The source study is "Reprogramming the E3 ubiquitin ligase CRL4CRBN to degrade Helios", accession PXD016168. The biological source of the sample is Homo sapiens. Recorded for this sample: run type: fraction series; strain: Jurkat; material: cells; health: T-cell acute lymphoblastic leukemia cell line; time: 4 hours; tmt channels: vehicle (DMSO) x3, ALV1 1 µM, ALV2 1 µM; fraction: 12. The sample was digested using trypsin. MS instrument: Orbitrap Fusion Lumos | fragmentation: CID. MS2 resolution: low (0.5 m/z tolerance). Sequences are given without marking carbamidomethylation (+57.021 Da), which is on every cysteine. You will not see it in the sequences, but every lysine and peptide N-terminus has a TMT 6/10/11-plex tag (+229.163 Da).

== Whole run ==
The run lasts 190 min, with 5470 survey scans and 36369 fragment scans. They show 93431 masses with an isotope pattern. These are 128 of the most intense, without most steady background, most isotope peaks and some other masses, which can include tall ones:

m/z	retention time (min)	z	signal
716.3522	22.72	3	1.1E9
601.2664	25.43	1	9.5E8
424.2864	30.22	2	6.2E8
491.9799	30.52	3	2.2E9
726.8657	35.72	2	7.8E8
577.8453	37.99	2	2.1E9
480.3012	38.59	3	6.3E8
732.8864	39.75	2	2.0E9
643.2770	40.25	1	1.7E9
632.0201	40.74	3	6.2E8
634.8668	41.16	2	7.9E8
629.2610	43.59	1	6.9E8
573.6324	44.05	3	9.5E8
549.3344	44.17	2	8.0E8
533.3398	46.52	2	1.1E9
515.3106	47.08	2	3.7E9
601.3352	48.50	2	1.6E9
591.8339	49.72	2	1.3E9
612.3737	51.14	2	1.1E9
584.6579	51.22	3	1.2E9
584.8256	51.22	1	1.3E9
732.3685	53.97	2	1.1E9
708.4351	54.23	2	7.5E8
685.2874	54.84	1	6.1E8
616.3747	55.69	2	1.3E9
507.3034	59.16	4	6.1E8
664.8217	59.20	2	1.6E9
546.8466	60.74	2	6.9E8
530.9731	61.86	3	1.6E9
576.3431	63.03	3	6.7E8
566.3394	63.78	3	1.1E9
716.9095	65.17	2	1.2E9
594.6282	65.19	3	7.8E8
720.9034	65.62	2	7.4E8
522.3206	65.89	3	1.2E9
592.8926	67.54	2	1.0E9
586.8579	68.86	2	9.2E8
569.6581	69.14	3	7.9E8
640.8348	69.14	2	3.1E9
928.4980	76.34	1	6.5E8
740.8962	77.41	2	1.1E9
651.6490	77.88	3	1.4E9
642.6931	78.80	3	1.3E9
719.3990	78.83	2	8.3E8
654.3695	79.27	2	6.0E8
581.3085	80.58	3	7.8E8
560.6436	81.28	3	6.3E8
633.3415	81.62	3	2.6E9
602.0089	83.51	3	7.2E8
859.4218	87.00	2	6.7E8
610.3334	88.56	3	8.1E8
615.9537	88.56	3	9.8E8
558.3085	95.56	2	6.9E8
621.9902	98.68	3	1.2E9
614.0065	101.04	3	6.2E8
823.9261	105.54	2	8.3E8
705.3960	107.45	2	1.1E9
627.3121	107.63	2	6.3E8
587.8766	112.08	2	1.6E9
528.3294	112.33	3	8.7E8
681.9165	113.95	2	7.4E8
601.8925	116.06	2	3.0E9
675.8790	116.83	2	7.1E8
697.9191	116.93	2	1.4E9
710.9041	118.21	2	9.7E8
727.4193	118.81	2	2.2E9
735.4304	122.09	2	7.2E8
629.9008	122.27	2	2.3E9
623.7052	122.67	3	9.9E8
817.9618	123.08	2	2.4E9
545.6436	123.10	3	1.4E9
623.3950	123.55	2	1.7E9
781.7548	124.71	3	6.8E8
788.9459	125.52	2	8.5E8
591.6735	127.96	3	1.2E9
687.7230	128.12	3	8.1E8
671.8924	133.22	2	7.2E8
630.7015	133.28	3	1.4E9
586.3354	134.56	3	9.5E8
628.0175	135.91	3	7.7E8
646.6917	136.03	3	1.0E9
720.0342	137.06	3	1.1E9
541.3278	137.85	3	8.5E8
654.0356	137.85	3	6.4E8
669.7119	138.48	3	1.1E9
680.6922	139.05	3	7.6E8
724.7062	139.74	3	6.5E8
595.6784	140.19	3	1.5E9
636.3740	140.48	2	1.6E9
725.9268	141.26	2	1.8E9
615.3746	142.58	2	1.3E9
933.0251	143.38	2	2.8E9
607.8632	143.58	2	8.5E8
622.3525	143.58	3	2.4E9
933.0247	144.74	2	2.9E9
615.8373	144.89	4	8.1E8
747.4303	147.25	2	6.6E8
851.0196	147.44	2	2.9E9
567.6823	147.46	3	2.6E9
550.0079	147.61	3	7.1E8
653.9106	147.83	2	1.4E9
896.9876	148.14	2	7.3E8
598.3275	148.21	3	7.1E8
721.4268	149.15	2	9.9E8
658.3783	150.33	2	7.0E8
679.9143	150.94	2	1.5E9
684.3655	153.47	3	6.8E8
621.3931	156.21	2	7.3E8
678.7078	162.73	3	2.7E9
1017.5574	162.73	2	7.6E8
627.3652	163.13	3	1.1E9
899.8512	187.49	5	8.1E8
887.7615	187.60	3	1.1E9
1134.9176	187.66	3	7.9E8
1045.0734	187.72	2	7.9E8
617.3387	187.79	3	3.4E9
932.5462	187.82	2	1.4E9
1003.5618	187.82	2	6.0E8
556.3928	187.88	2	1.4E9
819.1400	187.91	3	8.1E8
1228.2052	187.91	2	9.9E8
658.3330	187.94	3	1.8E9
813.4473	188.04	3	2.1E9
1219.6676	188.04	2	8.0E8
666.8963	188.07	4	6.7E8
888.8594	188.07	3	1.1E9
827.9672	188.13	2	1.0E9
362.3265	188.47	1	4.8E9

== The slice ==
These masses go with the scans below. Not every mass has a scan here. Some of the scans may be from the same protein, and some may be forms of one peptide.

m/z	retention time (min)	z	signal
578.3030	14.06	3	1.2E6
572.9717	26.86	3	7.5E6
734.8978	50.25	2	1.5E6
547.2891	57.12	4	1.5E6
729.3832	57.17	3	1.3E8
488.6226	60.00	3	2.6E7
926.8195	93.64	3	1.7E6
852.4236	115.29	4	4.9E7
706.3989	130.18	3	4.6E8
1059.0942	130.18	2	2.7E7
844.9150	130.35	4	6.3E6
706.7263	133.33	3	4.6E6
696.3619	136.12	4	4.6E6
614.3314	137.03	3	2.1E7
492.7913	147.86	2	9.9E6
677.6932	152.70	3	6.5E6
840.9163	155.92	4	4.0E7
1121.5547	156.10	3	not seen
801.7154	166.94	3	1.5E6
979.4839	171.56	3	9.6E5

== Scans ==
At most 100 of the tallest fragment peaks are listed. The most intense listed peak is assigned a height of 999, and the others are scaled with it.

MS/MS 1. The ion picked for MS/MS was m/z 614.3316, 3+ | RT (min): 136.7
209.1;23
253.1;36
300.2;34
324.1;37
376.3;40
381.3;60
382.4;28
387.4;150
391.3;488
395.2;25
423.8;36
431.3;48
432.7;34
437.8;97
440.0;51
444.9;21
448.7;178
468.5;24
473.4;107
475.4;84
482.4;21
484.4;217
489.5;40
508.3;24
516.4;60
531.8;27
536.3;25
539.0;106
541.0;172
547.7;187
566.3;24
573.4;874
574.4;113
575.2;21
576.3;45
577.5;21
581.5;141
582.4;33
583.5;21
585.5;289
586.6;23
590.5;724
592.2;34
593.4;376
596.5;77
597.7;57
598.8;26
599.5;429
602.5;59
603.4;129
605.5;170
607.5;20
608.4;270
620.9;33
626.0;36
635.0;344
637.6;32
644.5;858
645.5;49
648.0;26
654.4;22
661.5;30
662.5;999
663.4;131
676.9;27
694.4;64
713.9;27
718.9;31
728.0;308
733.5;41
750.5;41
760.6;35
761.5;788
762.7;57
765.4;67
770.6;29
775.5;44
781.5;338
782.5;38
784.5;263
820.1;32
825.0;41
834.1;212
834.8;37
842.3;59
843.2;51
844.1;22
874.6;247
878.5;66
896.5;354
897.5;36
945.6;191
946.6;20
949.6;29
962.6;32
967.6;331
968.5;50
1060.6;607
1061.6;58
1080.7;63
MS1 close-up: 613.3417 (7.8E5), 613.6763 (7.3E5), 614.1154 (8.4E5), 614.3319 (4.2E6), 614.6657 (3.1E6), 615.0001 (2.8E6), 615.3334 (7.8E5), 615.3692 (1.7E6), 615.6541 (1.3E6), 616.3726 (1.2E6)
Suggested sequence: SMVDVLADHAGELVR, probability 99%
Source protein: Runt-related transcription factor 3 (RUNX3, Q13761)
Fragment ions:
  387.4 y3
  391.3 y7(2+)
  448.7 y8(2+)
  473.4 b7(2+)
  475.4 y9-H2O(2+)
  484.4 y9(2+)
  516.4 y4
  541.0 y10(2+)
  573.4 y5
  574.4 y5 isotope
  581.5 y11-H2O(2+)
  590.5 y11(2+)
  599.5 b9(2+)
  608.4 p-H2O(3+)
  635.0 b10(2+)
  644.5 y6
  645.5 y6 isotope
  648.0 y12(2+)
  662.5 b4
  728.0 b12(2+)
  761.5 b5
  762.7 b5 isotope
  781.5 y7
  782.5 y7 isotope
  784.5 b13(2+)
  834.1 b14(2+)
  874.6 b6
  896.5 y8
  897.5 y8 isotope
  945.6 b7
  946.6 b7 isotope
  967.6 y9
  968.5 y9 isotope
  1060.6 b8
  1061.6 b8 isotope
  1080.7 y10

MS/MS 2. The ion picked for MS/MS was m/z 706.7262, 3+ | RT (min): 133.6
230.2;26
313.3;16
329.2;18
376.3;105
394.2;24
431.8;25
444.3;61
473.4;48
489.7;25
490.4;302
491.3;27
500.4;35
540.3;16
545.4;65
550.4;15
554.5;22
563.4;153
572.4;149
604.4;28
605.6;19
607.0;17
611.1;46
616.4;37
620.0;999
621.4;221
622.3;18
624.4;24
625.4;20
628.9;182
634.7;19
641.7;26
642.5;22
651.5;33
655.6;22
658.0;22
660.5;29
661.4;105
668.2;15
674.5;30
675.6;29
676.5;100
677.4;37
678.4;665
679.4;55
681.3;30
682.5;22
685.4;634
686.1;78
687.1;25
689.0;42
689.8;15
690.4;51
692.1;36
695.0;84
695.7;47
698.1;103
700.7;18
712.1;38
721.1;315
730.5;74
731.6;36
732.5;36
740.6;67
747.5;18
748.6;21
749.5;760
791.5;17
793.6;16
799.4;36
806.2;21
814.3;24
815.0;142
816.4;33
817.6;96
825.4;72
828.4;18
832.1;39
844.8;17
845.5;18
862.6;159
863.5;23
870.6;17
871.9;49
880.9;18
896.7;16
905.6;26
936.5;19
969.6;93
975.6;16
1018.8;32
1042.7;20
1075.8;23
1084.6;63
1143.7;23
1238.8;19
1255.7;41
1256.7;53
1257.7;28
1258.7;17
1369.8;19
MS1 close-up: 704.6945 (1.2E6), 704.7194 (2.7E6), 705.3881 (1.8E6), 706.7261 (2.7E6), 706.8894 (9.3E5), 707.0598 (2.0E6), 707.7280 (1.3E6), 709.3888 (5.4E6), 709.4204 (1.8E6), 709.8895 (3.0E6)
Suggested sequence: N[+0.9840]TVANSPQTLLAGMNK, probability 95%
Source protein: ATP-binding cassette sub-family E member 1 (ABCE1, P61221)
Fragment ions:
  376.3 y1
  473.4 y2-NH3
  490.4 y2
  491.3 y2 isotope
  545.4 b3
  563.4 b9-H2O(2+)
  572.4 b9(2+)
  604.4 y3-NH3
  616.4 b4
  620.0 b10-H2O(2+)
  621.4 y3
  622.3 y3 isotope
  628.9 b10(2+)
  651.5 y10(2+)
  660.5 y4-H2O
  661.4 y4-NH3
  676.5 b11-H2O(2+)
  678.4 y4
  679.4 y4 isotope
  685.4 b11(2+)
  695.0 y11(2+)
  721.1 b12(2+)
  730.5 b5
  732.5 y5-NH3
  749.5 y5
  815.0 b14(2+)
  817.6 b6
  862.6 y6
  863.5 y6 isotope
  1042.7 b8
  1143.7 b9
  1256.7 b10
  1257.7 b10 isotope
  1369.8 b11

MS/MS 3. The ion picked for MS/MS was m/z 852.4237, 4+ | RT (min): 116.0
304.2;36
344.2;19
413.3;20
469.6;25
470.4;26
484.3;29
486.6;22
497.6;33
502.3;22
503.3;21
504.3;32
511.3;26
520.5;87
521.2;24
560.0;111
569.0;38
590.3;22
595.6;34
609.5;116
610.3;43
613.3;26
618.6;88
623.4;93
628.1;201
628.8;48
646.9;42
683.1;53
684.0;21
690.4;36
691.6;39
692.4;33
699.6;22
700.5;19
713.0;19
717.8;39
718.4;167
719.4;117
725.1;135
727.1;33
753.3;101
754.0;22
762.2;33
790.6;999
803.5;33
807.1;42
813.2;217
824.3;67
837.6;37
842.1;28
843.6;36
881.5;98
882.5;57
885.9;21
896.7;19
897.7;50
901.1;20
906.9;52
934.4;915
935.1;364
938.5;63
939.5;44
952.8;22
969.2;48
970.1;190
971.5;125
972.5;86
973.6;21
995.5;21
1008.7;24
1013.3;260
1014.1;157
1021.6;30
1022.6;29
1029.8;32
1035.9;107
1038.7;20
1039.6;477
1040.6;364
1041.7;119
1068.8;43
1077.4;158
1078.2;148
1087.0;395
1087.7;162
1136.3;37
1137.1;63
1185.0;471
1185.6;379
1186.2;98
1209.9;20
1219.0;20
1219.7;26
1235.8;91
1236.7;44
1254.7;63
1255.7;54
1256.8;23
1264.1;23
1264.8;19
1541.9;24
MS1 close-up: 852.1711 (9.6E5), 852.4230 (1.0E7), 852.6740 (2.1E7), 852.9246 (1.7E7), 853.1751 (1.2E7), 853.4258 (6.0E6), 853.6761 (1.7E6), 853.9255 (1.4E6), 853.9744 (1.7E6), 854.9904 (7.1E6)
Suggested sequence: LCSQYGTPVFSAPGHALHPGEPALGEAEER, probability 99%
Source protein: Microtubule-associated protein 1A (MAP1A, P78559)
Fragment ions:
  304.2 y2
  504.3 y4
  590.3 b3
  618.6 b9(2+)
  623.4 y18(3+)
  628.1 y12(2+)
  718.4 b4
  725.1 y21(3+)
  753.3 y14(2+)
  803.5 y7
  813.2 b21(3+)
  881.5 b5
  882.5 b5 isotope
  934.4 y18(2+)
  938.5 b6
  939.5 b6 isotope
  971.5 y9
  972.5 y9 isotope
  1008.7 b17(2+)
  1013.3 y20(2+)
  1021.6 b7-H2O
  1039.6 b7
  1040.6 b7 isotope
  1077.4 b18(2+)
  1087.0 y21(2+)
  1185.0 y23(2+)
  1235.8 b9

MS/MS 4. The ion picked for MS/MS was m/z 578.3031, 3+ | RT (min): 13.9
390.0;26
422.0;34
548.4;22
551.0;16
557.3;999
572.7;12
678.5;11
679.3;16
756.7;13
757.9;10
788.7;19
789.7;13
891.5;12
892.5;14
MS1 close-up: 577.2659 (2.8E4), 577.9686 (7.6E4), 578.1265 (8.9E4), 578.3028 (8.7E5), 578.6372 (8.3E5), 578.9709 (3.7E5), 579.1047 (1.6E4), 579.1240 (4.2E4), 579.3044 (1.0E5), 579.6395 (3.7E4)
Suggested sequence: M[+15.9949]PRPDEEQEK, probability 90%
Source protein: G-patch domain and KOW motifs-containing protein (GPKOW, Q92917)
Fragment ions:
  422.0 b5(2+)

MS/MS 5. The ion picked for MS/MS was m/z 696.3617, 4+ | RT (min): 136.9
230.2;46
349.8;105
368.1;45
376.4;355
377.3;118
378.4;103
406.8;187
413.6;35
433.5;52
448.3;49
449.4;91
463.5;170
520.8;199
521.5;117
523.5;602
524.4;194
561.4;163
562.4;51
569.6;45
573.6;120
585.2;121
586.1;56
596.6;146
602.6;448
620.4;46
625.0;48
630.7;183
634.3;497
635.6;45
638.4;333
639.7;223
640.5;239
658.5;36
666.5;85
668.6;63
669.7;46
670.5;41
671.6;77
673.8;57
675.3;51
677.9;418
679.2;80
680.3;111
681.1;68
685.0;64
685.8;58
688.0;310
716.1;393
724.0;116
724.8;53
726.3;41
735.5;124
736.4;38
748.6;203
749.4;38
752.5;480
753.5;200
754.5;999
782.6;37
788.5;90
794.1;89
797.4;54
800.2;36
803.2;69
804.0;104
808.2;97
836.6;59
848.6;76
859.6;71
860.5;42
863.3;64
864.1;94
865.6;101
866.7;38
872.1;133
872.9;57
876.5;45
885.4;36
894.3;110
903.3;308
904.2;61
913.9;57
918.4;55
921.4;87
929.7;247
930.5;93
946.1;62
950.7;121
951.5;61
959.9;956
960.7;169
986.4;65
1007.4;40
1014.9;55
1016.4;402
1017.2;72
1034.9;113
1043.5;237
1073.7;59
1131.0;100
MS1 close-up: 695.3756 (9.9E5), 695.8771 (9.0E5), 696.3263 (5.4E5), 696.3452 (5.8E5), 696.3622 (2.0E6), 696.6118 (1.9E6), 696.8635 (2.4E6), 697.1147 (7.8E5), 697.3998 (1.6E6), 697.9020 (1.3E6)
Suggested sequence: MSLHGGIDQYDRDSIINDFK, probability 99%
Source protein: Probable ATP-dependent RNA helicase DDX46 (DDX46, Q7L014)
Fragment ions:
  349.8 b4(2+)
  376.4 y1
  377.3 y1 isotope
  406.8 b6(2+)
  448.3 b2
  463.5 b7(2+)
  520.8 b8(2+)
  523.5 y2
  524.4 y2 isotope
  561.4 b3
  562.4 b3 isotope
  573.6 b13(3+)
  585.2 b9(2+)
  602.6 b14(3+)
  638.4 y3
  666.5 b10(2+)
  677.9 b16(3+)
  716.1 b17(3+)
  724.0 b11(2+)
  735.5 y4-NH3 or y17-H2O(3+)
  752.5 y4
  753.5 y4 isotope
  754.5 b18(3+)
  808.2 y11(2+)
  859.6 b13(2+)
  865.6 y5
  866.7 y5 isotope
  872.1 y12(2+)
  903.3 b14(2+)
  929.7 y13(2+)
  950.7 b15-H2O(2+)
  959.9 b15(2+)
  1016.4 b16(2+)
  1131.0 b18(2+)

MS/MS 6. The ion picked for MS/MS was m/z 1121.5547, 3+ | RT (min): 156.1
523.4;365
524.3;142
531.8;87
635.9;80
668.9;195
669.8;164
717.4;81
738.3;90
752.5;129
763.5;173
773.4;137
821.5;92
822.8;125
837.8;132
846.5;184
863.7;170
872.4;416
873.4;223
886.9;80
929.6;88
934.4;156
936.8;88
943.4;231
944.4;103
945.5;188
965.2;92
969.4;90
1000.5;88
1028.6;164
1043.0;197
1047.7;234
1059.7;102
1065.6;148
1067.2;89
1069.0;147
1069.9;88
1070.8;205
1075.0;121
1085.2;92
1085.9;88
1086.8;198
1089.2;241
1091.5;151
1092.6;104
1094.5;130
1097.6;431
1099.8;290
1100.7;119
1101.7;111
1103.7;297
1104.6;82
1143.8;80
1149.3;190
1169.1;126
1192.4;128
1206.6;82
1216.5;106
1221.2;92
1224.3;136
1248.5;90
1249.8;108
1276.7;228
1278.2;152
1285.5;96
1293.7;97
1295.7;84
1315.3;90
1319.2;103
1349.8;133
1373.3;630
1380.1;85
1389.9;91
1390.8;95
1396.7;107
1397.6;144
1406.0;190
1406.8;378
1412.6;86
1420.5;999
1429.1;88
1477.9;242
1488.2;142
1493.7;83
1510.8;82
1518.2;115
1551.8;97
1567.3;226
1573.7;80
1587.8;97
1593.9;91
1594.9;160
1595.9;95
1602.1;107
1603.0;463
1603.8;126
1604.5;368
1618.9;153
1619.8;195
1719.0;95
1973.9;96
Suggested sequence: ASYPCMSLHGGIDQYDRDSIINDFK via the M+2 peak, probability 95%
Source protein: Probable ATP-dependent RNA helicase DDX46 (DDX46, Q7L014)
Fragment ions:
  523.4 y2
  524.3 y2 isotope
  752.5 y4
  872.4 y12(2+)
  929.6 y13(2+)
  1043.0 y16(2+)
  1065.6 y7
  1192.4 b19(2+)
  1248.5 b20(2+) or a9
  1276.7 b9
  1390.8 b11
  1406.0 y22(2+)
  1618.9 b13

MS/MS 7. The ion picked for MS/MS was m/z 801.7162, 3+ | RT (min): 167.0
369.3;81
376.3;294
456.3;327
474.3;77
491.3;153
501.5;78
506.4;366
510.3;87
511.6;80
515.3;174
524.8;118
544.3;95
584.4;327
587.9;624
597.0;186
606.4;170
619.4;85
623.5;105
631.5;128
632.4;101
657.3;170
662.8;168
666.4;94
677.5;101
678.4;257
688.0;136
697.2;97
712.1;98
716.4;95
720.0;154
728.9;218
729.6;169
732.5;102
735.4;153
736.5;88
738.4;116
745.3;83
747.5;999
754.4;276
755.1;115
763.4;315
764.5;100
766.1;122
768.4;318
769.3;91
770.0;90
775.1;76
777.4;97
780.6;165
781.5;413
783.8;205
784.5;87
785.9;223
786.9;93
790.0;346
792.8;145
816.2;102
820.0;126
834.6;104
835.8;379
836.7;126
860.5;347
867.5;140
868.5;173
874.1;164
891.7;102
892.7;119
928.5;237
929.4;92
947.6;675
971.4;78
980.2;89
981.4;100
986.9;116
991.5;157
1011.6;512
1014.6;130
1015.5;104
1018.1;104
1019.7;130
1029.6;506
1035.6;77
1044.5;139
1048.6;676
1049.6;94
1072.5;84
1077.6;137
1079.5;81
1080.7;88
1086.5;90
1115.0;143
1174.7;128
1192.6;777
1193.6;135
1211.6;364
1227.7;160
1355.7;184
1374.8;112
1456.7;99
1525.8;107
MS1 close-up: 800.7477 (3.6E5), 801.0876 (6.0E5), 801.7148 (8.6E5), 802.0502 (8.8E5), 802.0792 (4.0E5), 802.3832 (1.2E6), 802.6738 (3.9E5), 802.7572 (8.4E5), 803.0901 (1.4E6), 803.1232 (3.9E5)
Suggested sequence: YLCDFTYYTSLYQSHGR, probability 99%
Source protein: Pyroglutamyl-peptidase 1 (PGPEP1, Q9NXJ5)
Fragment ions:
  369.3 y3
  456.3 y4
  474.3 y8(2+)
  506.4 b2
  524.8 y9(2+)
  584.4 y5
  606.4 y10(2+)
  666.4 b3
  678.4 b8(2+)
  688.0 y11(2+)
  720.0 b9-H2O(2+)
  728.9 b9(2+)
  738.4 y12(2+)
  747.5 y6
  763.4 b4-H2O or b10-H2O(2+)
  781.5 b4
  860.5 y7
  928.5 b5
  929.4 b5 isotope
  947.6 y8
  1011.6 b6-H2O
  1018.1 b14(2+)
  1029.6 b6
  1048.6 y9
  1049.6 y9 isotope
  1077.6 b15-H2O(2+)
  1086.5 b15(2+)
  1192.6 b7
  1193.6 b7 isotope
  1211.6 y10
  1355.7 b8
  1374.8 y11
  1456.7 b9
  1525.8 b10-H2O

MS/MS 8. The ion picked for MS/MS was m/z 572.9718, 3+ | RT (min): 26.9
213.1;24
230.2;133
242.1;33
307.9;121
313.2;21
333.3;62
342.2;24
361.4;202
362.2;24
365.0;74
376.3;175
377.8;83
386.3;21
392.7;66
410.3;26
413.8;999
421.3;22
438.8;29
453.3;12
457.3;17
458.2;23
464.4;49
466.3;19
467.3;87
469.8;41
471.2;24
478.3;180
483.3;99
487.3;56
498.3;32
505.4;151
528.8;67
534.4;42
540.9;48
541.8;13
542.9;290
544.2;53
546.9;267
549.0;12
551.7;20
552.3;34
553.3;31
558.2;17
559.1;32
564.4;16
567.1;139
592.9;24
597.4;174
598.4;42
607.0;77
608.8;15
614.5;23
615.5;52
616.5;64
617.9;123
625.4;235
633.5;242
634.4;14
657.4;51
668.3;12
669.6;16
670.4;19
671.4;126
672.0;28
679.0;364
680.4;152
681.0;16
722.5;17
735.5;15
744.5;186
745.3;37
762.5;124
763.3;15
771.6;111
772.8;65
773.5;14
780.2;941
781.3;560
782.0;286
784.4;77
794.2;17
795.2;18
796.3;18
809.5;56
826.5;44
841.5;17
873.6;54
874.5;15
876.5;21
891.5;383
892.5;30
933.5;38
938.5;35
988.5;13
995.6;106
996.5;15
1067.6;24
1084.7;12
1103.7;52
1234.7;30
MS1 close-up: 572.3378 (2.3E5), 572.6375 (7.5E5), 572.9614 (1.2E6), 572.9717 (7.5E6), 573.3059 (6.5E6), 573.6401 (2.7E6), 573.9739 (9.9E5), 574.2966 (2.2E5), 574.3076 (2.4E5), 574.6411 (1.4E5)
Suggested sequence: MPRPDEEQEK, probability 99%
Source protein: G-patch domain and KOW motifs-containing protein (GPKOW, Q92917)
Fragment ions:
  307.9 b3(2+)
  333.3 a1
  361.4 b1
  376.3 y1
  413.8 b5(2+)
  478.3 b6(2+)
  487.3 y2-H2O
  505.4 y2
  542.9 b7(2+)
  552.3 y7(2+)
  567.1 p-H2O(3+)
  597.4 b3-NH3
  598.4 b3-NH3 isotope
  607.0 b8(2+)
  614.5 b3
  615.5 y3-H2O
  616.5 y3-NH3
  633.5 y3
  634.4 y3 isotope
  671.4 b9(2+)
  679.0 y9(2+)
  744.5 y4-H2O
  745.3 y4-H2O isotope
  762.5 y4
  763.3 y4 isotope
  809.5 b5-NH3
  826.5 b5
  873.6 y5-H2O
  874.5 y5-H2O isotope
  891.5 y5
  892.5 y5 isotope
  938.5 b6-NH3
  1067.6 b7-NH3
  1103.7 y7

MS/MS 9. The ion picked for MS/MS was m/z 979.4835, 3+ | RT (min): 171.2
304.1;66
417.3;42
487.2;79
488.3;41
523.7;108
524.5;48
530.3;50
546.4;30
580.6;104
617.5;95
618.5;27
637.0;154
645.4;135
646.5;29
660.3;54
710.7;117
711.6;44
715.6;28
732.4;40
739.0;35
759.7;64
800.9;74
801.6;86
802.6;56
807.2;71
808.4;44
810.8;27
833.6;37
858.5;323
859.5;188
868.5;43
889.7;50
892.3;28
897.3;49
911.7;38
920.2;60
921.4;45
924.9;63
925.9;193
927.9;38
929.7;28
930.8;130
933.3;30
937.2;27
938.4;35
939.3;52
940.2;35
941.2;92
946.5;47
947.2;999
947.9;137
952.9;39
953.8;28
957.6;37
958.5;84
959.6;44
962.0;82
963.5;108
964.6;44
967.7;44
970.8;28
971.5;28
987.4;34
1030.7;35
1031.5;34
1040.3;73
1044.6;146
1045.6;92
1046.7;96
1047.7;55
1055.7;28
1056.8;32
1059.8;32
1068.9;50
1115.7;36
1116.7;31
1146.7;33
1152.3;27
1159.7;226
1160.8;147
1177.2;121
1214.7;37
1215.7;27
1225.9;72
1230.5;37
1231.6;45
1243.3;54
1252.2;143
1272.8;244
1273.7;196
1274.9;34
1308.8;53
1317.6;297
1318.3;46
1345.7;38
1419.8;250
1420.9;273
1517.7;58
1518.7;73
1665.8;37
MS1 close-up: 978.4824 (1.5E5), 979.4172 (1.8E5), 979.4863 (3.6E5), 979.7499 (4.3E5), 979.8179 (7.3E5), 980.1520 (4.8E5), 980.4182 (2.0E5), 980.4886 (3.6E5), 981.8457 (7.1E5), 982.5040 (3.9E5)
Suggested sequence: TGGTVSDQALLFGDDDAGEGPSSLIRE, probability 99%
Source protein: ATP-dependent RNA helicase DDX24 (DDX24, Q9GZR7)
Fragment ions:
  304.1 y2
  417.3 y3
  530.3 y4
  546.4 b4
  580.6 b10(2+)
  617.5 y5
  618.5 y5 isotope
  637.0 b11(2+)
  645.4 b5
  646.5 b5 isotope
  710.7 b12(2+)
  732.4 b6
  739.0 b13(2+)
  801.6 y7
  802.6 y7 isotope
  858.5 y8
  859.5 y8 isotope
  947.2 b17(2+)
  957.6 b8-H2O
  958.5 b8-NH3
  959.6 b8-NH3 isotope
  1044.6 y10
  1046.7 b9
  1047.7 b9 isotope
  1115.7 y11
  1116.7 y11 isotope
  1146.7 y22(2+)
  1159.7 b10
  1272.8 b11
  1273.7 b11 isotope
  1317.6 b25(2+)
  1345.7 y13
  1419.8 b12
  1420.9 b12 isotope
  1517.7 y15

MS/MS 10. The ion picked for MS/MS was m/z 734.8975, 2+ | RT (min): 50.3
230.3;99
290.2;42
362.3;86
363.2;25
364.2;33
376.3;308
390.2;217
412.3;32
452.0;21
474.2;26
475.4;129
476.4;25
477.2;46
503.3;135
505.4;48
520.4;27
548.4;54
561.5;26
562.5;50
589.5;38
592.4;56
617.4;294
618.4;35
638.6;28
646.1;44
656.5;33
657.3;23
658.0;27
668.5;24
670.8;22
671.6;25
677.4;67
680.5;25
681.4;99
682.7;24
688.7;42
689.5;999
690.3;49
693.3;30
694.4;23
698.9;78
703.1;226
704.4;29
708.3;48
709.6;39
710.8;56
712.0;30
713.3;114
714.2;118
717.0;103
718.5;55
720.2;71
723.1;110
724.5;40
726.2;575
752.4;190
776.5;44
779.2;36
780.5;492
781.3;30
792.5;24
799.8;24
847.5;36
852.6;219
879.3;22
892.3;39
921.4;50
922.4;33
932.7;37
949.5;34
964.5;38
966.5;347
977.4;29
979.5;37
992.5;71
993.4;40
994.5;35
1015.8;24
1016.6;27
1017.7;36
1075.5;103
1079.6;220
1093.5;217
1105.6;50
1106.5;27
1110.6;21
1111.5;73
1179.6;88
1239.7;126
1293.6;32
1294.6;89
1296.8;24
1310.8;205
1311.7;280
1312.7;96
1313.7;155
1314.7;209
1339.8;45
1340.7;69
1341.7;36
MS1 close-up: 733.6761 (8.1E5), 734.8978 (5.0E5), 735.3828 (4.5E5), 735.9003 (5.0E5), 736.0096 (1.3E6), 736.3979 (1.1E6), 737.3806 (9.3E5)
Suggested sequence: CINYPSEK, probability 99%
Source protein: Fanconi anemia group M protein (FANCM, Q8IYD8)
Fragment ions:
  362.3 a1
  376.3 y1
  390.2 b1
  475.4 a2
  503.3 b2
  505.4 y2
  589.5 a3
  592.4 y3
  617.4 b3
  618.4 b3 isotope
  689.5 y4
  690.3 y4 isotope
  726.2 p-H2O(2+)
  752.4 a4
  780.5 b4
  781.3 b4 isotope
  852.6 y5
  949.5 y6-NH3
  964.5 b6
  966.5 y6
  1075.5 b7-H2O
  1079.6 y7
  1093.5 b7

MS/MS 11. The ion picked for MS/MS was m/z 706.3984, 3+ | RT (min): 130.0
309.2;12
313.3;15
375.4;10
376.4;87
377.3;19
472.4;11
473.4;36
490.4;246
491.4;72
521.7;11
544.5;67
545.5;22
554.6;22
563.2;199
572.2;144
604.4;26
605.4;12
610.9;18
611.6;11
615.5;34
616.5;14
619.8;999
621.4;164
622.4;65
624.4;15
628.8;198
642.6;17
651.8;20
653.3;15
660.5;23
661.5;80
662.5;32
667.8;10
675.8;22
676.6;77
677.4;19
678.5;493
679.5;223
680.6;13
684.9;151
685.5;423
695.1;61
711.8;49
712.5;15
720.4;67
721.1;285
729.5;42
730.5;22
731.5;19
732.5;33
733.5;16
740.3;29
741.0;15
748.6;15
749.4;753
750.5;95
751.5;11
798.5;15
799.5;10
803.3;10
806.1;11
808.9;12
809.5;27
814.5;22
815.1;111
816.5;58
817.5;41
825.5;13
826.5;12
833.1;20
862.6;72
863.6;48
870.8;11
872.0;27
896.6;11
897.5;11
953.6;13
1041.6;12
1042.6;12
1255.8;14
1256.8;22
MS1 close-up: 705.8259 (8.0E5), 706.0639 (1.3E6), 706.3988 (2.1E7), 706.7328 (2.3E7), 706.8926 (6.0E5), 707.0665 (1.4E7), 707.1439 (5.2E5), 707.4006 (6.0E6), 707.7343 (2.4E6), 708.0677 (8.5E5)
Relative to scan 2, this peptide measures about 0.98 Da lighter. Recurring here: scan 2's y1, y2, y3, y4, y5, y6, y10(2+) and y11(2+).
Suggested sequence: NTVANSPQTLLAGMNK, probability 99%
Source protein: ATP-binding cassette sub-family E member 1 (ABCE1, P61221)
Fragment ions:
  376.4 y1
  377.3 y1 isotope
  473.4 y2-NH3
  490.4 y2
  491.4 y2 isotope
  544.5 b3
  545.5 b3 isotope
  563.2 b9-H2O(2+)
  572.2 b9(2+)
  604.4 y3-NH3
  605.4 y3-NH3 isotope
  615.5 b4
  616.5 b4 isotope
  619.8 b10-H2O(2+)
  621.4 y3
  622.4 y3 isotope
  628.8 b10(2+)
  651.8 y10(2+)
  660.5 y4-H2O
  661.5 y4-NH3
  662.5 y4-NH3 isotope
  678.5 y4
  679.5 y4 isotope
  684.9 b11(2+)
  695.1 y11(2+)
  729.5 b5
  730.5 b5 isotope
  732.5 y5-NH3
  733.5 y5-NH3 isotope
  749.4 y5
  750.5 y5 isotope
  814.5 b14(2+)
  816.5 b6
  862.6 y6
  863.6 y6 isotope

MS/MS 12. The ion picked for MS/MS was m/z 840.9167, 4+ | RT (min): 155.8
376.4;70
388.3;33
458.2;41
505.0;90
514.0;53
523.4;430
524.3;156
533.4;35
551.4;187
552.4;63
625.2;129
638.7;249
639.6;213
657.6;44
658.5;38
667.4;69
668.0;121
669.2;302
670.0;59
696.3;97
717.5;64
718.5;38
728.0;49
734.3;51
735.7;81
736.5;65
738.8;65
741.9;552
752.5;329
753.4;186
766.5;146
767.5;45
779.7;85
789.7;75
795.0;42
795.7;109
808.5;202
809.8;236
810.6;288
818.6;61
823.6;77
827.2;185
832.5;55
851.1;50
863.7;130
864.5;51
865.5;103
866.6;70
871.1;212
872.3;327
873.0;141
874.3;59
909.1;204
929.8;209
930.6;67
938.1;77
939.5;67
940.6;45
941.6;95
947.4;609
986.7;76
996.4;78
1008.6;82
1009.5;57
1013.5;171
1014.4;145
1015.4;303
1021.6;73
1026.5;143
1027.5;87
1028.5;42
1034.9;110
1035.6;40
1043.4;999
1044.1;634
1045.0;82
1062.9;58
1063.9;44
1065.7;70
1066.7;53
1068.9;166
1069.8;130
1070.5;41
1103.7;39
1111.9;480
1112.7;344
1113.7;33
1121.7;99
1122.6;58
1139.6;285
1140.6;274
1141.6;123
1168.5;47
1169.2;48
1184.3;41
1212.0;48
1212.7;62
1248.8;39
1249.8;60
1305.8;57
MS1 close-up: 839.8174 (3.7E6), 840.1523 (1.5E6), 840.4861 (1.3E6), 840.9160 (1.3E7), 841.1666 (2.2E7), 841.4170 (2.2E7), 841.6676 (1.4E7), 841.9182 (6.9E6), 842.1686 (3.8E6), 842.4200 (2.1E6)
Against scan 5, the neutral mass is about 578.22 Da heavier. Recurring here: scan 5's y1, y2, y4, y12(2+) and y13(2+). Shifted by that mass: scan 5's b2 to 1026.5 (b7 here), b3 to 1139.6 (b8 here).
Suggested sequence: ASYPCMSLHGGIDQYDRDSIINDFK, probability 99%
Source protein: Probable ATP-dependent RNA helicase DDX46 (DDX46, Q7L014)
Fragment ions:
  376.4 y1
  388.3 b2
  523.4 y2
  524.3 y2 isotope
  551.4 b3
  552.4 b3 isotope
  667.4 b10(2+)
  669.2 y9(2+)
  752.5 y4
  753.4 y4 isotope
  872.3 y12(2+)
  929.8 y13(2+)
  939.5 b6
  940.6 b6 isotope
  1008.6 b7-H2O
  1009.5 b7-H2O isotope
  1026.5 b7
  1027.5 b7 isotope
  1043.4 y16(2+)
  1065.7 y7
  1066.7 y7 isotope
  1111.9 y17(2+)
  1121.7 b8-H2O
  1122.6 b8-H2O isotope
  1139.6 b8

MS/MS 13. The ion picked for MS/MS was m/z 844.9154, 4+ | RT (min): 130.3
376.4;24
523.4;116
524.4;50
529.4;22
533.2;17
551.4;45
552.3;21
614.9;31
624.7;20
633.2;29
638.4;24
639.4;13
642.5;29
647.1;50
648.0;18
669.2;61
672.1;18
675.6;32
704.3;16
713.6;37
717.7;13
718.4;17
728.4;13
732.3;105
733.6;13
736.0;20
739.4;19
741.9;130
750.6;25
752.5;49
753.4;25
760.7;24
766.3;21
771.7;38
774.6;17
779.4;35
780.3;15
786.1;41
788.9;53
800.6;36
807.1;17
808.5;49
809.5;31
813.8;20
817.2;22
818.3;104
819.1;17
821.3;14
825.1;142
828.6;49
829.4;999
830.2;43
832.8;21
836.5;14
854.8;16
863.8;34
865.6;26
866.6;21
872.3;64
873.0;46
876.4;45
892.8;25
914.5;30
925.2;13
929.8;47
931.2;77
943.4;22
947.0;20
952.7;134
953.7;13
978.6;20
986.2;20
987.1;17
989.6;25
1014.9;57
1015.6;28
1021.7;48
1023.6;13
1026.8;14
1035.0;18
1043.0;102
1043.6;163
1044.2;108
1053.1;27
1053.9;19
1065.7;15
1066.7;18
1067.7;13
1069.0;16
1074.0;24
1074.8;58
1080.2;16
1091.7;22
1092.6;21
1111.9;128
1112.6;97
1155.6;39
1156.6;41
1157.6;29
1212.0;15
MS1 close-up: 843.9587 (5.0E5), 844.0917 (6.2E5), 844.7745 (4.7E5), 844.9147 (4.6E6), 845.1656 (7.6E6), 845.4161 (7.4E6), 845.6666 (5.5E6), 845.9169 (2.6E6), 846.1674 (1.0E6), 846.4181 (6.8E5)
Against scan 12, the neutral mass is about 15.99 Da heavier. The peaks in common include that scan's b3, y1, y2, y4, y16(2+) and y17(2+). Moved by the same mass: that scan's b8 to 1155.6.
Suggested sequence: ASYPCM[+15.9949]SLHGGIDQYDRDSIINDFK, probability 99%
Source protein: Probable ATP-dependent RNA helicase DDX46 (DDX46, Q7L014)
Fragment ions:
  376.4 y1
  523.4 y2
  524.4 y2 isotope
  551.4 b3
  552.3 b3 isotope
  638.4 y3
  639.4 y3 isotope
  752.5 y4
  753.4 y4 isotope
  808.5 b5
  809.5 b5 isotope
  818.3 b13(2+)
  865.6 y5
  1043.0 y16(2+)
  1111.9 y17(2+)
  1155.6 b8
  1156.6 b18(2+)

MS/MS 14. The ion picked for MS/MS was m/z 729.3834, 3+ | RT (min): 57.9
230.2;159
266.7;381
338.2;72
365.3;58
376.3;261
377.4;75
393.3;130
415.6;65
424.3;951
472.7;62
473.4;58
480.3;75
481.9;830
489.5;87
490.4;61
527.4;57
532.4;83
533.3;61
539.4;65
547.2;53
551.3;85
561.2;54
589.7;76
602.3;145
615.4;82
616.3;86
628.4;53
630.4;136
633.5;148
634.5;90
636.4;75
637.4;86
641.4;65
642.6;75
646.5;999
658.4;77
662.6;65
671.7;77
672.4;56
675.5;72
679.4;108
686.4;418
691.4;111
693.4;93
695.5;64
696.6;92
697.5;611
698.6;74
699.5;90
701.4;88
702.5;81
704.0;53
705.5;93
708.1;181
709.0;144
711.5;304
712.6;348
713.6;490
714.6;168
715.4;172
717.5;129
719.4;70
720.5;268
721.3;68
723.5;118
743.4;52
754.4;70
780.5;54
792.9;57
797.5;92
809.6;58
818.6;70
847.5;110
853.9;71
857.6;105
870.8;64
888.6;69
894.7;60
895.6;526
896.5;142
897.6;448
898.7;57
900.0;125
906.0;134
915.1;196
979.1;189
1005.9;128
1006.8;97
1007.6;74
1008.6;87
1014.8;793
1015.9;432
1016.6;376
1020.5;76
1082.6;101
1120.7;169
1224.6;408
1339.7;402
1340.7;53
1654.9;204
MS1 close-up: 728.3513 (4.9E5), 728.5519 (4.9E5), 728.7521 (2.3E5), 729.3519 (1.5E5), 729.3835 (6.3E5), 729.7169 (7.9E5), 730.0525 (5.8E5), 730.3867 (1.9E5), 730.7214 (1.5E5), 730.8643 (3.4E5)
Suggested sequence: YSAQTDITDDSLDRK, probability 99%
Source protein: Microtubule-associated protein 1A (MAP1A, P78559)
Fragment ions:
  266.7 y2(2+)
  365.3 a1
  376.3 y1
  377.4 y1 isotope
  393.3 b1
  424.3 y5(2+)
  480.3 b2
  481.9 y6(2+)
  532.4 y2
  539.4 y7(2+)
  551.3 b3
  630.4 y3-NH3
  637.4 y9-H2O(2+)
  646.5 y9(2+)
  679.4 b4
  704.0 y10(2+)
  723.5 p-H2O(3+)
  743.4 y4-NH3
  754.4 y11(2+)
  780.5 b5
  809.6 y12-H2O(2+)
  818.6 y12(2+)
  847.5 y5
  853.9 y13(2+)
  888.6 y14-H2O(2+)
  895.6 b6
  896.5 b6 isotope
  897.6 y14(2+)
  906.0 b14(2+)
  1008.6 b7
  1224.6 b9
  1339.7 b10
  1340.7 b10 isotope
  1654.9 b13

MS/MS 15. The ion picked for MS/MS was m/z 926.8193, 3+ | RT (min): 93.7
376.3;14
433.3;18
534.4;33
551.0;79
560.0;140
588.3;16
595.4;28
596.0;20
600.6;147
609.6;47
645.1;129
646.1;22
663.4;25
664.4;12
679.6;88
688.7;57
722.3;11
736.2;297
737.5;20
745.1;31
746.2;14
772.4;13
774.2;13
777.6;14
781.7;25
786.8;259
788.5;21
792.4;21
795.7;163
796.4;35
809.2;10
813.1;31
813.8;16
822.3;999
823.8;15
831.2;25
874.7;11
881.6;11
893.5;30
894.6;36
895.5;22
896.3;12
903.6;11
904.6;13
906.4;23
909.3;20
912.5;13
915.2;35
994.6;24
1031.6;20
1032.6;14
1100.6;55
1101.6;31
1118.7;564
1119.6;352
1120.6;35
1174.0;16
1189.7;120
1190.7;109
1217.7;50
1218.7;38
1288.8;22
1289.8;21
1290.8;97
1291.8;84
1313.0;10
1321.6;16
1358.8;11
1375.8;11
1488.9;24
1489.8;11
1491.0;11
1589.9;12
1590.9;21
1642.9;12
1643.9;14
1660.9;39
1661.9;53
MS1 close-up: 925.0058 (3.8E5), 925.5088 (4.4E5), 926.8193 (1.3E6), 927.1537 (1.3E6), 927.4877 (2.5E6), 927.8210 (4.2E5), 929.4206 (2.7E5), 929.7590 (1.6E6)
Suggested sequence: ATSVAEDQSVASLTAPQTEETGK, probability 99%
Source protein: Microtubule-associated protein 1A (MAP1A, P78559)
Fragment ions:
  534.4 y3
  560.0 y8(2+) or b9(2+)
  595.4 y9(2+)
  645.1 b11(2+)
  663.4 y4
  664.4 y4 isotope
  679.6 b12-H2O(2+)
  688.7 b12(2+)
  736.2 b13-H2O(2+)
  745.1 b13(2+)
  781.7 y13(2+)
  786.8 b14-H2O(2+)
  788.5 b6
  792.4 y5
  795.7 b14(2+)
  822.3 b15-H2O(2+) or y14-H2O(2+)
  893.5 y6
  1031.6 b8
  1032.6 b8 isotope
  1118.7 y8 or b9
  1189.7 y9
  1190.7 y9 isotope
  1217.7 b10
  1218.7 b10 isotope
  1288.8 b11
  1289.8 b11 isotope
  1290.8 y10
  1291.8 y10 isotope
  1375.8 b12
  1488.9 b13
  1489.8 b13 isotope
  1589.9 b14

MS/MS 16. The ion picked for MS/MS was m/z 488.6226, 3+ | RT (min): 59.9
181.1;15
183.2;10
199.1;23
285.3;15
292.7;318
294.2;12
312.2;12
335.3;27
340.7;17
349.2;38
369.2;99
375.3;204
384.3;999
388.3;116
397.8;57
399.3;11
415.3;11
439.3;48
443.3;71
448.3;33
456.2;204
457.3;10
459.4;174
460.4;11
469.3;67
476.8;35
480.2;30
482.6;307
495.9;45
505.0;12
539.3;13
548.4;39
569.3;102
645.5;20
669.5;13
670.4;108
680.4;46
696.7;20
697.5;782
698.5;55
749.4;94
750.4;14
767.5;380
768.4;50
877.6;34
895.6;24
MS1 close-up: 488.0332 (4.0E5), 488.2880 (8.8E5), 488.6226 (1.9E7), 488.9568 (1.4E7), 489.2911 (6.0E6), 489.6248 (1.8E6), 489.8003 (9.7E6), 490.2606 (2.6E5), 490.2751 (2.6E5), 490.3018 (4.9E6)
Suggested sequence: GTVPLPTISGHR, probability 99%
Source protein: Microtubule-associated protein 1A (MAP1A, P78559)
Fragment ions:
  292.7 b4(2+)
  349.2 b5(2+)
  369.2 y3
  375.3 y7-H2O(2+)
  384.3 y7(2+)
  388.3 b2
  397.8 b6(2+)
  448.3 b7(2+)
  456.2 y4
  457.3 y4 isotope
  459.4 a3
  469.3 b3-H2O
  482.6 p-H2O(3+)
  495.9 b8-H2O(2+)
  548.4 b9(2+)
  569.3 y5
  670.4 y6
  697.5 b5
  698.5 b5 isotope
  749.4 y7-H2O
  750.4 y7-H2O isotope
  767.5 y7
  768.4 y7 isotope
  877.6 b7-H2O
  895.6 b7

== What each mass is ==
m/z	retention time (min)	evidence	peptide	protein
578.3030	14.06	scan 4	M[+15.9949]PRPDEEQEK	GPKOW
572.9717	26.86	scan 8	MPRPDEEQEK	GPKOW
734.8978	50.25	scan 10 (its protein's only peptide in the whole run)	CINYPSEK	FANCM (rests on one peptide)
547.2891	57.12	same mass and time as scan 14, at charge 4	YSAQTDITDDSLDRK	MAP1A
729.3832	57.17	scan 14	YSAQTDITDDSLDRK	MAP1A
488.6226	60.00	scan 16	GTVPLPTISGHR	MAP1A
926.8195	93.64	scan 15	ATSVAEDQSVASLTAPQTEETGK	MAP1A
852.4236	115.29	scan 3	LCSQYGTPVFSAPGHALHPGEPALGEAEER	MAP1A
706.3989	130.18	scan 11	NTVANSPQTLLAGMNK	ABCE1
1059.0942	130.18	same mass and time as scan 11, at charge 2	NTVANSPQTLLAGMNK	ABCE1
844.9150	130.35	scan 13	ASYPCM[+15.9949]SLHGGIDQYDRDSIINDFK	DDX46
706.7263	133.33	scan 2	N[+0.9840]TVANSPQTLLAGMNK	ABCE1
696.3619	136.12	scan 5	MSLHGGIDQYDRDSIINDFK	DDX46
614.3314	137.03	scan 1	SMVDVLADHAGELVR	RUNX3
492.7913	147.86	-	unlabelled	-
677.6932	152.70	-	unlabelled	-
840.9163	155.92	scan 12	ASYPCMSLHGGIDQYDRDSIINDFK	DDX46
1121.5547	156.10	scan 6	ASYPCMSLHGGIDQYDRDSIINDFK via the M+2 peak	DDX46
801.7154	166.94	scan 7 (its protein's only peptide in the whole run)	YLCDFTYYTSLYQSHGR	PGPEP1 (rests on one peptide)
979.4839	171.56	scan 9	TGGTVSDQALLFGDDDAGEGPSSLIRE	DDX24

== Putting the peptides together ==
- Scans 3, 14, 15 and 16: 4 peptides of Microtubule-associated protein 1A (MAP1A, P78559). These scans cover residues 510-521, 842-864, 954-983 and 1273-1287 of its 2803 residues.
- Scans 5, 6, 12 and 13: 2 peptides of Probable ATP-dependent RNA helicase DDX46 (DDX46, Q7L014). These scans cover residues 642-666 of its 1031 residues.